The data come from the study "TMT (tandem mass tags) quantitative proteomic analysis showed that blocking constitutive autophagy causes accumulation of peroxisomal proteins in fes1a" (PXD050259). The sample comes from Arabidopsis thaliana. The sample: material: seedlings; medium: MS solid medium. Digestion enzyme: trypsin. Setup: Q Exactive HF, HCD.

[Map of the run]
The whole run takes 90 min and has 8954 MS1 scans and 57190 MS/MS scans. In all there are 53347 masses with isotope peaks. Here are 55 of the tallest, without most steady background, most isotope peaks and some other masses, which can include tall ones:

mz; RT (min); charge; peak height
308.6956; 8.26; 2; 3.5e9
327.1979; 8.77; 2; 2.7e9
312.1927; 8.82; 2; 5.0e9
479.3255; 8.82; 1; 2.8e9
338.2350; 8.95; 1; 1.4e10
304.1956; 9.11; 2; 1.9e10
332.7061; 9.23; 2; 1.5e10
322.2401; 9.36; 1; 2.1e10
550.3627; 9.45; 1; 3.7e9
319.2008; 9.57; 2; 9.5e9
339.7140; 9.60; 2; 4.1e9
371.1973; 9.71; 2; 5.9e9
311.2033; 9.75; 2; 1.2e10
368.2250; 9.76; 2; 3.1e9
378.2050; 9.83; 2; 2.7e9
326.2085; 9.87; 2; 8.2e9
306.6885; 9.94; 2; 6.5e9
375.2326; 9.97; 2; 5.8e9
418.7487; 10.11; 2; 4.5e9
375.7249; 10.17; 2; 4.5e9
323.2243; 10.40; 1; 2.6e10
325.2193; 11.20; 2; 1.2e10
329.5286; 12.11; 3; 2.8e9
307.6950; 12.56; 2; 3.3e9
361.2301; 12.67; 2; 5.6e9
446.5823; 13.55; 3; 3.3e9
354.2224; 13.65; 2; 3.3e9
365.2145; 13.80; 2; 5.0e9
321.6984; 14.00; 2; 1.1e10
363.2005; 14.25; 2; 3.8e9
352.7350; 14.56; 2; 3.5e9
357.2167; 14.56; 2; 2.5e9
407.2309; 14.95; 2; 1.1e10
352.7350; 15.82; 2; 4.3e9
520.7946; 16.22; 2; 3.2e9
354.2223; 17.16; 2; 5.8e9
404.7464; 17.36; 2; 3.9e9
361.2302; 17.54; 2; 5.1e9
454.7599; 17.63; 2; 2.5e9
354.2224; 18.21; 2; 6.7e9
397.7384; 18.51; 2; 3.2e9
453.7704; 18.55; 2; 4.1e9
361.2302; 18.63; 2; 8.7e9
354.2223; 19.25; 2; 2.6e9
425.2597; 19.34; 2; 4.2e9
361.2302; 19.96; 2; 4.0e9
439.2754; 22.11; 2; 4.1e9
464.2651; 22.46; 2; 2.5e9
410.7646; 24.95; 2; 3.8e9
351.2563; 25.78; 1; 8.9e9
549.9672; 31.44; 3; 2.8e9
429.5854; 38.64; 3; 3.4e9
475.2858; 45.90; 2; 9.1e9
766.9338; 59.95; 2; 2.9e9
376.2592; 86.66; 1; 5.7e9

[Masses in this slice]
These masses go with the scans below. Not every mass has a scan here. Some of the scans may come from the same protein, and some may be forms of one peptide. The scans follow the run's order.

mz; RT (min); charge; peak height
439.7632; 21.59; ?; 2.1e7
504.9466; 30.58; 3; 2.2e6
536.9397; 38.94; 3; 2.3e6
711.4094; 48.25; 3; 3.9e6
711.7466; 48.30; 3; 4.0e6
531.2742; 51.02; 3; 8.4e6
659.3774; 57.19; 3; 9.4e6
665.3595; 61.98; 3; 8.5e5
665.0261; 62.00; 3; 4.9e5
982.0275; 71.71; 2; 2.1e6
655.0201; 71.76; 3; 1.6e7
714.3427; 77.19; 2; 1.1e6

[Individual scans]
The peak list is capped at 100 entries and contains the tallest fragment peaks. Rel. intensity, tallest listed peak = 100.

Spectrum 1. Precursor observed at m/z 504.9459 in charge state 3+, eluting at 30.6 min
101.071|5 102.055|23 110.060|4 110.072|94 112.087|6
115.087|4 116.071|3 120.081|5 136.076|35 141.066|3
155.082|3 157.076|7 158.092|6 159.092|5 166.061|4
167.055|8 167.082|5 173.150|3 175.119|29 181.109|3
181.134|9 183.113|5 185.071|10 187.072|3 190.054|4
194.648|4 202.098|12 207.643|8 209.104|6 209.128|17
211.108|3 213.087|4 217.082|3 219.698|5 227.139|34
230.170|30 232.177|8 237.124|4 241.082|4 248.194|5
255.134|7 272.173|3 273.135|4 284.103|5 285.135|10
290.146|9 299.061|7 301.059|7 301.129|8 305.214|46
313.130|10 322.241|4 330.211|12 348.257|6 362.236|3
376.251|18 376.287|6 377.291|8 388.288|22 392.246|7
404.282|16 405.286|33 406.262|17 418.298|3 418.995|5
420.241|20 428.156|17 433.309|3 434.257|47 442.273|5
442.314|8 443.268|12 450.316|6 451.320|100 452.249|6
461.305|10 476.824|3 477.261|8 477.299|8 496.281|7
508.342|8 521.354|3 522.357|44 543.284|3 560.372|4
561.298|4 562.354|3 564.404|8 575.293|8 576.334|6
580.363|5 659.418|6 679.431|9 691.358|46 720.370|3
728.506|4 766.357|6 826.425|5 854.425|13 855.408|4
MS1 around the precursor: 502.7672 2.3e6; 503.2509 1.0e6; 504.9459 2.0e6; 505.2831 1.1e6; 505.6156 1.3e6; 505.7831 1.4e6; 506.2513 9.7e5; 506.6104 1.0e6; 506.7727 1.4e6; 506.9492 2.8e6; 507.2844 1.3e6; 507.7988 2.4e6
Assignment: [+304.2071]-DGVDYHAK[+304.2071]
Estimated confidence: 90%
Annotation:
| m/z | ion |
|---|---|
| 451.320 | y1 |
| 110.072 | imm(H) |
| 305.214 | intact tag |
| 691.358 | b4 |
| 522.357 | y2 |
| 136.076 | imm(Y) |
| 420.241 | b1 |
| 854.425 | b5 |
| 330.211 | y3(2+) |
| 477.261 | b2 |
| 392.246 | a1 |
| 576.334 | b3 |
| 659.418 | y3 |
| 826.425 | a5 |
| 433.309 | y1-H2O |

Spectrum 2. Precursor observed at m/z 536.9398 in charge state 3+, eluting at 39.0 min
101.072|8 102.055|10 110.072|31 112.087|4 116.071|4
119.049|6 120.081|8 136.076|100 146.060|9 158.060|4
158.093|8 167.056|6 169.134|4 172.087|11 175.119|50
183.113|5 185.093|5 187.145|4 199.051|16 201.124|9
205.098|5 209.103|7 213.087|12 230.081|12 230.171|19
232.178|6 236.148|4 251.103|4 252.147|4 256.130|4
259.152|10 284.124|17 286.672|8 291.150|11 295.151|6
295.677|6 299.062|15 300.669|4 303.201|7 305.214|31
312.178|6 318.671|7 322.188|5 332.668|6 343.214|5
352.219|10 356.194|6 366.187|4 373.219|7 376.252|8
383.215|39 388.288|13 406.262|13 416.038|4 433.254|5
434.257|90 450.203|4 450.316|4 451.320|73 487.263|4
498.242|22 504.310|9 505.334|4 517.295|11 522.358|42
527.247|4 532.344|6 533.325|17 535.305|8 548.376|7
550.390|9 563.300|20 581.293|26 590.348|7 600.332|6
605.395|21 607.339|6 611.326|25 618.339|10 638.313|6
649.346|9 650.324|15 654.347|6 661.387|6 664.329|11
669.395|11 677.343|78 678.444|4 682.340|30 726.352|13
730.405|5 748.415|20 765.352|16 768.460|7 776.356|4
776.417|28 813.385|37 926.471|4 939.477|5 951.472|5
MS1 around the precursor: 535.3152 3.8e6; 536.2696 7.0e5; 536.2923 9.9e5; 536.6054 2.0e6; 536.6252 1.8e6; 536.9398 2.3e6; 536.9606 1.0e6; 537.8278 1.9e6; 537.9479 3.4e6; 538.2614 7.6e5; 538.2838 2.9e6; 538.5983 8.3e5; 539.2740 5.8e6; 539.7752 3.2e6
Assignment: [+304.2071]-EM[+15.9949]TLSDIDAHR isolated at M+1
Estimated confidence: 99%
Annotation:
| m/z | ion |
|---|---|
| 434.257 | b1 |
| 175.119 | y1 |
| 383.215 | y3 |
| 813.385 | y7 |
| 305.214 | intact tag |
| 110.072 | imm(H) |
| 682.340 | b3 |
| 581.293 | b2 |
| 611.326 | y5 |
| 498.242 | y4 |
| 726.352 | y6 |
| 406.262 | a1 |
| 517.295 | b2-CH4SO |
| 664.329 | b3-H2O |
| 618.339 | b3-CH4SO |
| 102.055 | imm(E) |
| 158.093 | y1-NH3 |
| 295.151 | y2-NH3 |
| 654.347 | a3 |
| 312.178 | y2 |
| 366.187 | y3-NH3 |
| 112.087 | imm(R-NH3) |
| 926.471 | y8 |

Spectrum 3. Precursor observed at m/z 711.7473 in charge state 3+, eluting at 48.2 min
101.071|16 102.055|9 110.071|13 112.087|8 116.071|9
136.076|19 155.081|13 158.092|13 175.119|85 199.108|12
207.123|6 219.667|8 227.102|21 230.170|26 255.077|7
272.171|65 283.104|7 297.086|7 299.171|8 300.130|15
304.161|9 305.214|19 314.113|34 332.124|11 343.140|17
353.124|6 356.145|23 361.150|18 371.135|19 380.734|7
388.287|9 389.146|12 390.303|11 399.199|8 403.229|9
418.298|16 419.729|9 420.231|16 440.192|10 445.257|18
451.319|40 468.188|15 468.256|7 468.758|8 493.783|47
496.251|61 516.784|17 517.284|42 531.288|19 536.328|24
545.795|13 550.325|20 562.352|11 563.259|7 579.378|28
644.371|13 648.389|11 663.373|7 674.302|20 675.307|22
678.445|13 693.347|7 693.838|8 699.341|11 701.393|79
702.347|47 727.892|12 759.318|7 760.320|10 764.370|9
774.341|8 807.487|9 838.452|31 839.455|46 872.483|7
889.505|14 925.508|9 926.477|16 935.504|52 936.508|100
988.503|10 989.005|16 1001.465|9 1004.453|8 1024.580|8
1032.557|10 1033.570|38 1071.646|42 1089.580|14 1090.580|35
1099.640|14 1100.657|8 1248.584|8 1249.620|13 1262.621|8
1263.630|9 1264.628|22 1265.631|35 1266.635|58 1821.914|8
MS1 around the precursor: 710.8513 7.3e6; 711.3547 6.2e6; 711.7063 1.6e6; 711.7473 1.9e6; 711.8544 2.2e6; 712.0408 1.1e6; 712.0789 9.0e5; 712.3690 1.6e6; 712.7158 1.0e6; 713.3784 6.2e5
Assignment: [+304.2071]-RVAEEPIPEEVQK[+304.2071] isolated at M+1
Estimated confidence: 90%
Annotation:
| m/z | ion |
|---|---|
| 493.783 | b6(2+) |
| 1071.646 | a7 |
| 451.319 | y1 |
| 579.378 | y2 |
| 550.325 | b7(2+) |
| 305.214 | intact tag |
| 445.257 | b5(2+) |
| 101.071 | imm(Q) |
| 1099.640 | b7 |
| 889.505 | b5 |
| 678.445 | y3 |
| 727.892 | b10(2+) |
| 562.352 | y2-NH3 |
| 807.487 | y4 |
| 102.055 | imm(E) |
| 112.087 | imm(R-NH3) |
| 663.373 | b9(2+) |
| 380.734 | b4(2+) |
| 872.483 | b5-NH3 |

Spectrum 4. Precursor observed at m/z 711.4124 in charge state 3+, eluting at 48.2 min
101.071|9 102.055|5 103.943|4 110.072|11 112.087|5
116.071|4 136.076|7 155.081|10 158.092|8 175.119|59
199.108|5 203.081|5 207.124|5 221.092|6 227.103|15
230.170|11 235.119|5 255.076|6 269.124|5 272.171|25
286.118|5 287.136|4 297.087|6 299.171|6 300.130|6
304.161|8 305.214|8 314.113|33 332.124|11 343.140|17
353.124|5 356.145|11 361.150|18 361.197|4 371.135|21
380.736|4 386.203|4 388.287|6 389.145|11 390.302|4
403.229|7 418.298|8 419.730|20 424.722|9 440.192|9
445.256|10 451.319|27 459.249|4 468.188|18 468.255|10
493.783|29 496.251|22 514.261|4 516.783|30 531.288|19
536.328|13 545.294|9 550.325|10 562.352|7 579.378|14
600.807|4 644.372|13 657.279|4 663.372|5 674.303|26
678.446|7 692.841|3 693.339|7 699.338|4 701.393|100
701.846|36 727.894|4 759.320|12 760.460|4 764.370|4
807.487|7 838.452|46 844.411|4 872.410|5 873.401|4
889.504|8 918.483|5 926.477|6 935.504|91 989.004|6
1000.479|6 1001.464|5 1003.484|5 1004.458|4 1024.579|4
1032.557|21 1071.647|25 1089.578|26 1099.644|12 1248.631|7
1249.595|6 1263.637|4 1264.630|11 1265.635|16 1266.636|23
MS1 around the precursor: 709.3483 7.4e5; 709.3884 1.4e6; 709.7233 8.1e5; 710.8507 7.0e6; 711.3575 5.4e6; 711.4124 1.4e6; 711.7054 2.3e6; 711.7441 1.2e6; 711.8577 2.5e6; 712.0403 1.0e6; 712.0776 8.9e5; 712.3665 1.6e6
Assignment: [+304.2071]-RVAEEPIPEEVQK[+304.2071]
Estimated confidence: 90%
Annotation:
| m/z | ion |
|---|---|
| 493.783 | b6(2+) |
| 451.319 | y1 |
| 1071.647 | a7 |
| 579.378 | y2 |
| 1099.644 | b7 |
| 445.256 | b5(2+) |
| 550.325 | b7(2+) |
| 101.071 | imm(Q) |
| 305.214 | intact tag |
| 889.504 | b5 |
| 678.446 | y3 |
| 807.487 | y4 |
| 562.352 | y2-NH3 |
| 112.087 | imm(R-NH3) |
| 102.055 | imm(E) |
| 663.372 | b9(2+) |
| 727.894 | b10(2+) |
| 760.460 | b4 |
| 380.736 | b4(2+) |

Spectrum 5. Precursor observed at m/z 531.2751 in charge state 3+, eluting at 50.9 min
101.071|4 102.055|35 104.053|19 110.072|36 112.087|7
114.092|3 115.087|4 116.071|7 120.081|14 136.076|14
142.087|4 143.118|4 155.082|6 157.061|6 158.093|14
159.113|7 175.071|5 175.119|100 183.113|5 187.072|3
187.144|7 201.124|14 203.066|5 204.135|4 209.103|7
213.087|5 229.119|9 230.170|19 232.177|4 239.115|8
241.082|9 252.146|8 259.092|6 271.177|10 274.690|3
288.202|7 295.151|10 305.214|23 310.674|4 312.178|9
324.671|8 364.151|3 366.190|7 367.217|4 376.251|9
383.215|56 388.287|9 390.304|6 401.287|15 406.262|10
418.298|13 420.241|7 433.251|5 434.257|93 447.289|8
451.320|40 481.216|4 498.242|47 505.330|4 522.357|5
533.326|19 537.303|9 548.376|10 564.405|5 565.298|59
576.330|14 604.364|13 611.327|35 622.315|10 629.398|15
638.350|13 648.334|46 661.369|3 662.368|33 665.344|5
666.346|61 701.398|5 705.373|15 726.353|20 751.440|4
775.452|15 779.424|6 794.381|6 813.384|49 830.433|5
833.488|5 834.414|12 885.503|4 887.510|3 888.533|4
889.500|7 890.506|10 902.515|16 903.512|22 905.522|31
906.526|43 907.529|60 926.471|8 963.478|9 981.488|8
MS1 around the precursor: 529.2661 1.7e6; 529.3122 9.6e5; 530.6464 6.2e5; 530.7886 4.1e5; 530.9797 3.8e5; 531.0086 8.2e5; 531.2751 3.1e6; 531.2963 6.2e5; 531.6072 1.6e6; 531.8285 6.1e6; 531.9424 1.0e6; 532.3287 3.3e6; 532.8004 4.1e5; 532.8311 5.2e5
Assignment: [+304.2071]-EMTLSDIDAHR
Estimated confidence: 99%
Annotation:
| m/z | ion |
|---|---|
| 175.119 | y1 |
| 434.257 | b1 |
| 666.346 | b3 |
| 565.298 | b2 |
| 383.215 | y3 |
| 813.384 | y7 |
| 498.242 | y4 |
| 648.334 | b3-H2O |
| 110.072 | imm(H) |
| 102.055 | imm(E) |
| 611.327 | y5 |
| 305.214 | intact tag |
| 726.353 | y6 |
| 104.053 | imm(M) |
| 201.124 | int. LS |
| 158.093 | y1-NH3 |
| 638.350 | a3 |
| 295.151 | y2-NH3 |
| 406.262 | a1 |
| 229.119 | int. DI |
| 312.178 | y2 |
| 537.303 | a2 |
| 963.478 | b6-H2O |
| 926.471 | y8 |
| 981.488 | b6 |
| 366.190 | y3-NH3 |
| 112.087 | imm(R-NH3) |
| 209.103 | int. AH |
| 779.424 | b4 |
| 175.071 | int. SD-CO |
| 183.113 | int. LS-H2O |
| 203.066 | int. SD |
| 481.216 | y4-NH3 |
| 187.072 | int. DA |

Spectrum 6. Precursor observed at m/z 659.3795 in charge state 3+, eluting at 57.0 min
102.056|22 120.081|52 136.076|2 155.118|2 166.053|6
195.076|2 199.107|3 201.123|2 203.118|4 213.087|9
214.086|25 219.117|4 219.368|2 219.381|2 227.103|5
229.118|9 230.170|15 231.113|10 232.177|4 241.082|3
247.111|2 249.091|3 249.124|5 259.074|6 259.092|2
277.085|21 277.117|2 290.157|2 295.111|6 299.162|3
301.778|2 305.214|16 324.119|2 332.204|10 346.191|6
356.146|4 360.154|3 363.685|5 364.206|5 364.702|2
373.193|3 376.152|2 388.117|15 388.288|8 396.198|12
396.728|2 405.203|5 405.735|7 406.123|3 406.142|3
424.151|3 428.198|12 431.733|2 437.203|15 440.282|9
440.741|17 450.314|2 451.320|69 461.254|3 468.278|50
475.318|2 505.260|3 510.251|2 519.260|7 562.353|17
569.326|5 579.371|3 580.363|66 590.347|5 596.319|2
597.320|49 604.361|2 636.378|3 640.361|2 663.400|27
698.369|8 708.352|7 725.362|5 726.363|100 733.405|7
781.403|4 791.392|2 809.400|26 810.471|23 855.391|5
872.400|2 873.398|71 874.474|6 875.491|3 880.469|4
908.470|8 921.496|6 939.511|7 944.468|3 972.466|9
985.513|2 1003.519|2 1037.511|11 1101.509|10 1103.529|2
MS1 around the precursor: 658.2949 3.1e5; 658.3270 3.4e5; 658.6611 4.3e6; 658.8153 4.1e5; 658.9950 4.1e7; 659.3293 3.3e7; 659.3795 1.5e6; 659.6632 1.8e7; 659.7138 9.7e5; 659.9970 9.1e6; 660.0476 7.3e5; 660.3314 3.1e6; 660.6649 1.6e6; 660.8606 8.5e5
Assignment: no peptide assigned

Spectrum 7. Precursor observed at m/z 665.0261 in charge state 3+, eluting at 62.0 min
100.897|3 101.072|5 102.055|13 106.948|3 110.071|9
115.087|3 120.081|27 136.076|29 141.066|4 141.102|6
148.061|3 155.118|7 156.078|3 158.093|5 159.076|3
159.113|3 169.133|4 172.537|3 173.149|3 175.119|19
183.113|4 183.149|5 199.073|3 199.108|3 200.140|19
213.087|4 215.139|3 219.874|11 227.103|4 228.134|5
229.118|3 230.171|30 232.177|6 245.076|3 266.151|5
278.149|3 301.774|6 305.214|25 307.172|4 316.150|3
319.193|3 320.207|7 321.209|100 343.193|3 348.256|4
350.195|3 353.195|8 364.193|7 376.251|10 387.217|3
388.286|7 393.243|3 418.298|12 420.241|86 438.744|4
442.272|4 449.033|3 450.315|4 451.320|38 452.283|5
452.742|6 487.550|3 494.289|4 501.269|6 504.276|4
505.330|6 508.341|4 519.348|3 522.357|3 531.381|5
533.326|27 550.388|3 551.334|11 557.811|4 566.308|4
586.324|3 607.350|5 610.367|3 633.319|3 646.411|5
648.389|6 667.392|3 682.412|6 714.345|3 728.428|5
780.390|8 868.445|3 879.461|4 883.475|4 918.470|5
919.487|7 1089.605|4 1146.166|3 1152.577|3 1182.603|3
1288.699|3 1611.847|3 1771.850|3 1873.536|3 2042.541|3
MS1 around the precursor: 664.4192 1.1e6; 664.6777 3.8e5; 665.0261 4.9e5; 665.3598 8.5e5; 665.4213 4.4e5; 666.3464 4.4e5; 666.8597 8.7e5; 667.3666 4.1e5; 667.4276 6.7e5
Assignment: [+304.2071]-REDAQPLVFEVTER
Estimated confidence: 90%
Annotation:
| m/z | ion |
|---|---|
| 120.081 | imm(F) |
| 305.214 | intact tag |
| 175.119 | y1 |
| 102.055 | imm(E) |
| 780.390 | y6 |
| 353.195 | b3(2+) |
| 452.742 | b5(2+) |
| 501.269 | b6(2+) |
| 158.093 | y1-NH3 |
| 607.350 | b8(2+) |
| 101.072 | imm(Q) |
| 557.811 | b7(2+) |
| 504.276 | y4 |
| 879.461 | y7 |
| 1089.605 | y9 |
| 633.319 | y5 |
| 1288.699 | y11 |

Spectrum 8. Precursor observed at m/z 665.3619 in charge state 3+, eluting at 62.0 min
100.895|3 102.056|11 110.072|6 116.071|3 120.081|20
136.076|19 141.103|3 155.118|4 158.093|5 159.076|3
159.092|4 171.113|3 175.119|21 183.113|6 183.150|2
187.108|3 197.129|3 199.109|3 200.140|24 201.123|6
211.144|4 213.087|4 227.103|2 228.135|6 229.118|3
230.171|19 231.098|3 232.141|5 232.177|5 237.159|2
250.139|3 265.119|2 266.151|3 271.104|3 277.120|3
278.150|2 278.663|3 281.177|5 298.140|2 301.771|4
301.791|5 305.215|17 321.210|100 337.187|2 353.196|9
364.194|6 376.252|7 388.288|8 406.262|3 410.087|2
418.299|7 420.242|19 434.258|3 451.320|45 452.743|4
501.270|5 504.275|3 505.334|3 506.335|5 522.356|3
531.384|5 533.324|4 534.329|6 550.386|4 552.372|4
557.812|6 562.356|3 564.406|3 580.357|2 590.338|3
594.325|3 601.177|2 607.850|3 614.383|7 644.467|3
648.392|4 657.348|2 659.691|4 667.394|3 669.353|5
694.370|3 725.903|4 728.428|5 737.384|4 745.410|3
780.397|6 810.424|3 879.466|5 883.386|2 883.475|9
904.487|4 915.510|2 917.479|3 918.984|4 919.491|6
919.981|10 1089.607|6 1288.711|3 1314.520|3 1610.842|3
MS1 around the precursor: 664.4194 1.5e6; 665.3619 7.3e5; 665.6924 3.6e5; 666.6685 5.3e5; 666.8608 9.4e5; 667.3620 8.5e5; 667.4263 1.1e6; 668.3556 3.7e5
Assignment: [+304.2071]-REDAQPLVFEVTER isolated at M+1
Estimated confidence: 99%
Annotation:
| m/z | ion |
|---|---|
| 175.119 | y1 |
| 120.081 | imm(F) |
| 305.215 | intact tag |
| 102.056 | imm(E) |
| 353.196 | b3(2+) |
| 557.812 | b7(2+) |
| 780.397 | y6 |
| 1089.607 | y9 |
| 879.466 | y7 |
| 158.093 | y1-NH3 |
| 501.270 | b6(2+) |
| 452.743 | b5(2+) |
| 904.487 | b5 |
| 562.356 | a2 |
| 1288.711 | y11 |
| 745.410 | b10(2+) |
| 504.275 | y4 |

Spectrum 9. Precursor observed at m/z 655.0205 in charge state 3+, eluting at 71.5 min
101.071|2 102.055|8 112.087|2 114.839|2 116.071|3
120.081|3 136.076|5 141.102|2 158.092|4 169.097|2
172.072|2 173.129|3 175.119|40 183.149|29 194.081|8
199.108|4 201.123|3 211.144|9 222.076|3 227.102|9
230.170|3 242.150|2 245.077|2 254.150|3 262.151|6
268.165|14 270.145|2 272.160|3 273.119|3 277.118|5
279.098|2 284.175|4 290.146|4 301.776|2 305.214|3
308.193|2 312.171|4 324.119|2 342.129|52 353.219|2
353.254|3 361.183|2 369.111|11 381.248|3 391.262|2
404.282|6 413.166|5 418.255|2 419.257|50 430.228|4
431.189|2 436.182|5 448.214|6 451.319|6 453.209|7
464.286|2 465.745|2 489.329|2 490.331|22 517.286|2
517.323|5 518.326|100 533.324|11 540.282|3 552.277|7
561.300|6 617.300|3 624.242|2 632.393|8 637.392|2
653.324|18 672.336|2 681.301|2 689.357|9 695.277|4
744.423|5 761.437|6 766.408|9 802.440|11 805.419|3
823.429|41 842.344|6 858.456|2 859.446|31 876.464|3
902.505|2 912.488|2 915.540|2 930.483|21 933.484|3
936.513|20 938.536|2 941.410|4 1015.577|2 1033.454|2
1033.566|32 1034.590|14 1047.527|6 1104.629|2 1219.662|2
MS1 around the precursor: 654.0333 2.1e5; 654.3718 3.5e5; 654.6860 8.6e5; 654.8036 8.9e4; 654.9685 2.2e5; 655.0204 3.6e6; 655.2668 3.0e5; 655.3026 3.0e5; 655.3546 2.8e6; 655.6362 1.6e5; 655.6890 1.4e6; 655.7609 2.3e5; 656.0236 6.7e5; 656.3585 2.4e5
Assignment: [+304.2071]-NVPEDAPLGLTVYDR
Estimated confidence: 99%
Annotation:
| m/z | ion |
|---|---|
| 518.326 | b2 |
| 342.129 | int. PED |
| 419.257 | b1 |
| 823.429 | y7 |
| 175.119 | y1 |
| 1033.566 | y9 |
| 859.446 | b5 |
| 183.149 | int. PL-CO |
| 490.331 | a2 |
| 930.483 | b6 |
| 936.513 | y8 |
| 653.324 | y5 |
| 268.165 | int. PLG |
| 766.408 | y6 |
| 211.144 | int. PL |
| 227.102 | int. PE |
| 102.055 | imm(E) |
| 453.209 | y3 |
| 552.277 | y4 |
| 436.182 | y3-NH3 |
| 413.166 | int. PEDA |
| 744.423 | b4 |
| 136.076 | imm(Y) |
| 158.092 | y1-NH3 |
| 199.108 | int. PE-CO |
| 290.146 | y2 |
| 273.119 | y2-NH3 |
| 272.160 | int. GLT |
| 201.123 | int. TV |
| 254.150 | int. GLT-H2O |
| 805.419 | y7-H2O |
| 381.248 | int. PLGL |
| 173.129 | int. TV-CO |
| 305.214 | intact tag |
| 324.119 | int. PED-H2O |
| 112.087 | imm(R-NH3) |
| 391.262 | a1 |
| 169.097 | int. AP |
| 245.077 | int. ED |
| 141.102 | int. AP-CO |
| 517.286 | y9(2+) |
| 279.098 | int. YD |
Probably co-isolated: [+304.2071]-VEVEDGNILQISGER (3+, m/z 654.69): y3 361.183, y4 448.214, b2 533.324, y5 561.300, b3 632.393, y6 689.357, b4 761.437, y7 802.440, b5 876.464, b6 933.484, b7 1047.527

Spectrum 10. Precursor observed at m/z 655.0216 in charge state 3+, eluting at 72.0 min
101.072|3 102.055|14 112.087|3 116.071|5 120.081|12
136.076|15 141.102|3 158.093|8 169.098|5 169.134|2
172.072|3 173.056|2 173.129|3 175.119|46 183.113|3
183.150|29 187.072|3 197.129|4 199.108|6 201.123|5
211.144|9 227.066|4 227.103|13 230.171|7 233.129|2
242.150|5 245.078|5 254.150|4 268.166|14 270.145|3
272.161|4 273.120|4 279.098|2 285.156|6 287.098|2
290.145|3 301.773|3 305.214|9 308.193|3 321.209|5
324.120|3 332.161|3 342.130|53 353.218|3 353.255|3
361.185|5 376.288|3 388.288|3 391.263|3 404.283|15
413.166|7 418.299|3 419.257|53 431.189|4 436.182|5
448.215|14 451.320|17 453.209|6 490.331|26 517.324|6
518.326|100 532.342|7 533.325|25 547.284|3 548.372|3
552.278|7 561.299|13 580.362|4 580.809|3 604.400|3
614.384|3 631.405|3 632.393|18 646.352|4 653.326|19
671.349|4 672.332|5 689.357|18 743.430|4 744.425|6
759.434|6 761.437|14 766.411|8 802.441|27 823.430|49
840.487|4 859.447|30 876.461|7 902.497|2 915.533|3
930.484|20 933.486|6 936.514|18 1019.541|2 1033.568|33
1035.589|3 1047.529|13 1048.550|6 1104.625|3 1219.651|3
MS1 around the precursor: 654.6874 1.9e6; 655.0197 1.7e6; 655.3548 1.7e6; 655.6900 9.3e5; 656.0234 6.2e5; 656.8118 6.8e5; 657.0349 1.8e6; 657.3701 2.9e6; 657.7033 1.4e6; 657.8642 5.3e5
The same precursor as scan 9. Recurring here: that scan's y2, y3, y4, y5, y6, y7, y8 and y9.
Assignment: [+304.2071]-NVPEDAPLGLTVYDR
Estimated confidence: 99%
Annotation:
| m/z | ion |
|---|---|
| 518.326 | b2 |
| 342.130 | int. PED |
| 419.257 | b1 |
| 823.430 | y7 |
| 175.119 | y1 |
| 1033.568 | y9 |
| 859.447 | b5 |
| 183.150 | int. PL-CO |
| 490.331 | a2 |
| 930.484 | b6 |
| 653.326 | y5 |
| 936.514 | y8 |
| 136.076 | imm(Y) |
| 102.055 | imm(E) |
| 268.166 | int. PLG |
| 227.103 | int. PE |
| 211.144 | int. PL |
| 305.214 | intact tag |
| 158.093 | y1-NH3 |
| 766.411 | y6 |
| 552.278 | y4 |
| 413.166 | int. PEDA |
| 199.108 | int. PE-CO |
| 744.425 | b4 |
| 453.209 | y3 |
| 436.182 | y3-NH3 |
| 169.098 | int. AP |
| 201.123 | int. TV |
| 245.078 | int. ED |
| 227.066 | int. ED-H2O |
| 273.120 | y2-NH3 |
| 272.161 | int. GLT |
| 197.129 | int. VP |
| 254.150 | int. GLT-H2O |
| 141.102 | int. AP-CO |
| 112.087 | imm(R-NH3) |
| 187.072 | int. DA |
| 173.129 | int. TV-CO |
| 391.263 | a1 |
| 183.113 | int. TV-H2O |
| 324.120 | int. PED-H2O |
| 290.145 | y2 |
| 902.497 | a6 |
| 169.134 | int. VP-CO |
| 279.098 | int. YD |

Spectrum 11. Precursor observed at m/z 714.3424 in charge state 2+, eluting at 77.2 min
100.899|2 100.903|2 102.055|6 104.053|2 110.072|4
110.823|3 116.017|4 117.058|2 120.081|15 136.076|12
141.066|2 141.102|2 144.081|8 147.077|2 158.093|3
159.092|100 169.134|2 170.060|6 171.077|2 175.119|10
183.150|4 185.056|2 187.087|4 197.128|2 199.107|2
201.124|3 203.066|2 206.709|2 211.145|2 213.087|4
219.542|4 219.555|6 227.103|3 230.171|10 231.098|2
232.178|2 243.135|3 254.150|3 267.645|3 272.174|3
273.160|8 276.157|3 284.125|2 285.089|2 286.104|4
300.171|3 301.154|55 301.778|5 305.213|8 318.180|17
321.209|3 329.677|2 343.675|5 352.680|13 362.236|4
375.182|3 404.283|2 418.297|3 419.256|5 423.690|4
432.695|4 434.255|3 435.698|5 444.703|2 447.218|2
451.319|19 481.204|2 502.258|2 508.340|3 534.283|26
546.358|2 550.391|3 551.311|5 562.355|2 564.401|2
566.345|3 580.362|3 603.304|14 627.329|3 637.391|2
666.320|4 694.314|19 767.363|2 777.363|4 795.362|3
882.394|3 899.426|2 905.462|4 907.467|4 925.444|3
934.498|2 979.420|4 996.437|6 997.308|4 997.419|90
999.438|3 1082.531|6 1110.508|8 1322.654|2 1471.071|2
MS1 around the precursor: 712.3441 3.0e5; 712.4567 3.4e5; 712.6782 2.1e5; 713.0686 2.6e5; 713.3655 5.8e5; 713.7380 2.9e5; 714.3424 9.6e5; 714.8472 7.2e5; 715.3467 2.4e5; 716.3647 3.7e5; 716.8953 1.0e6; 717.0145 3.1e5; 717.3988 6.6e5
Assignment: [+304.2071]-GGDC[+57.0215]TSDIWI
Estimated confidence: 99%
Annotation:
| m/z | ion |
|---|---|
| 159.092 | imm(W) |
| 997.419 | b7 |
| 534.283 | b3 |
| 694.314 | b4 |
| 318.180 | y2 |
| 305.213 | intact tag |
| 1110.508 | b8 |
| 419.256 | b2 |
| 362.236 | b1 |
| 666.320 | a4 |
| 795.362 | b5 |
| 300.171 | y2-H2O |
| 882.394 | b6 |
| 767.363 | a5 |
| 185.056 | int. SD-H2O |
| 203.066 | int. SD |

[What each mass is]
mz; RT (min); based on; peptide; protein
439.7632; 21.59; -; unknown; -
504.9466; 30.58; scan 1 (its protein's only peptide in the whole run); [+304.2071]-DGVDYHAK[+304.2071]; At2g46140 (rests on one peptide)
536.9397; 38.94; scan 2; [+304.2071]-EM[+15.9949]TLSDIDAHR isolated at M+1; AXR4
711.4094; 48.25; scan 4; [+304.2071]-RVAEEPIPEEVQK[+304.2071]; AXR4
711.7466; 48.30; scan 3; [+304.2071]-RVAEEPIPEEVQK[+304.2071] isolated at M+1; AXR4
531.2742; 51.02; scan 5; [+304.2071]-EMTLSDIDAHR; AXR4
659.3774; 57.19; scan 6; unknown; -
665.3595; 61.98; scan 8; [+304.2071]-REDAQPLVFEVTER isolated at M+1; TIC55
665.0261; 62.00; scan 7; [+304.2071]-REDAQPLVFEVTER; TIC55
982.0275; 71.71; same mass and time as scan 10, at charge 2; [+304.2071]-NVPEDAPLGLTVYDR; TIC55
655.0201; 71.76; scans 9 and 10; [+304.2071]-NVPEDAPLGLTVYDR; TIC55
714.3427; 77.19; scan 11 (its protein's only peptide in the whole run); [+304.2071]-GGDC[+57.0215]TSDIWI; SBP2 (or a close relative) (rests on one peptide)

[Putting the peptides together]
- Scans 2, 3, 4 and 5: 2 peptides of Protein AUXIN RESPONSE 4 (AXR4, Q9FZ33). These scans cover residues 313-323 and 424-436 of its 473 residues.
- Scans 7, 8, 9 and 10: 2 peptides of Protein TIC 55, chloroplastic (TIC55, Q9SK50). These scans cover residues 96-110 and 256-269 of its 539 residues.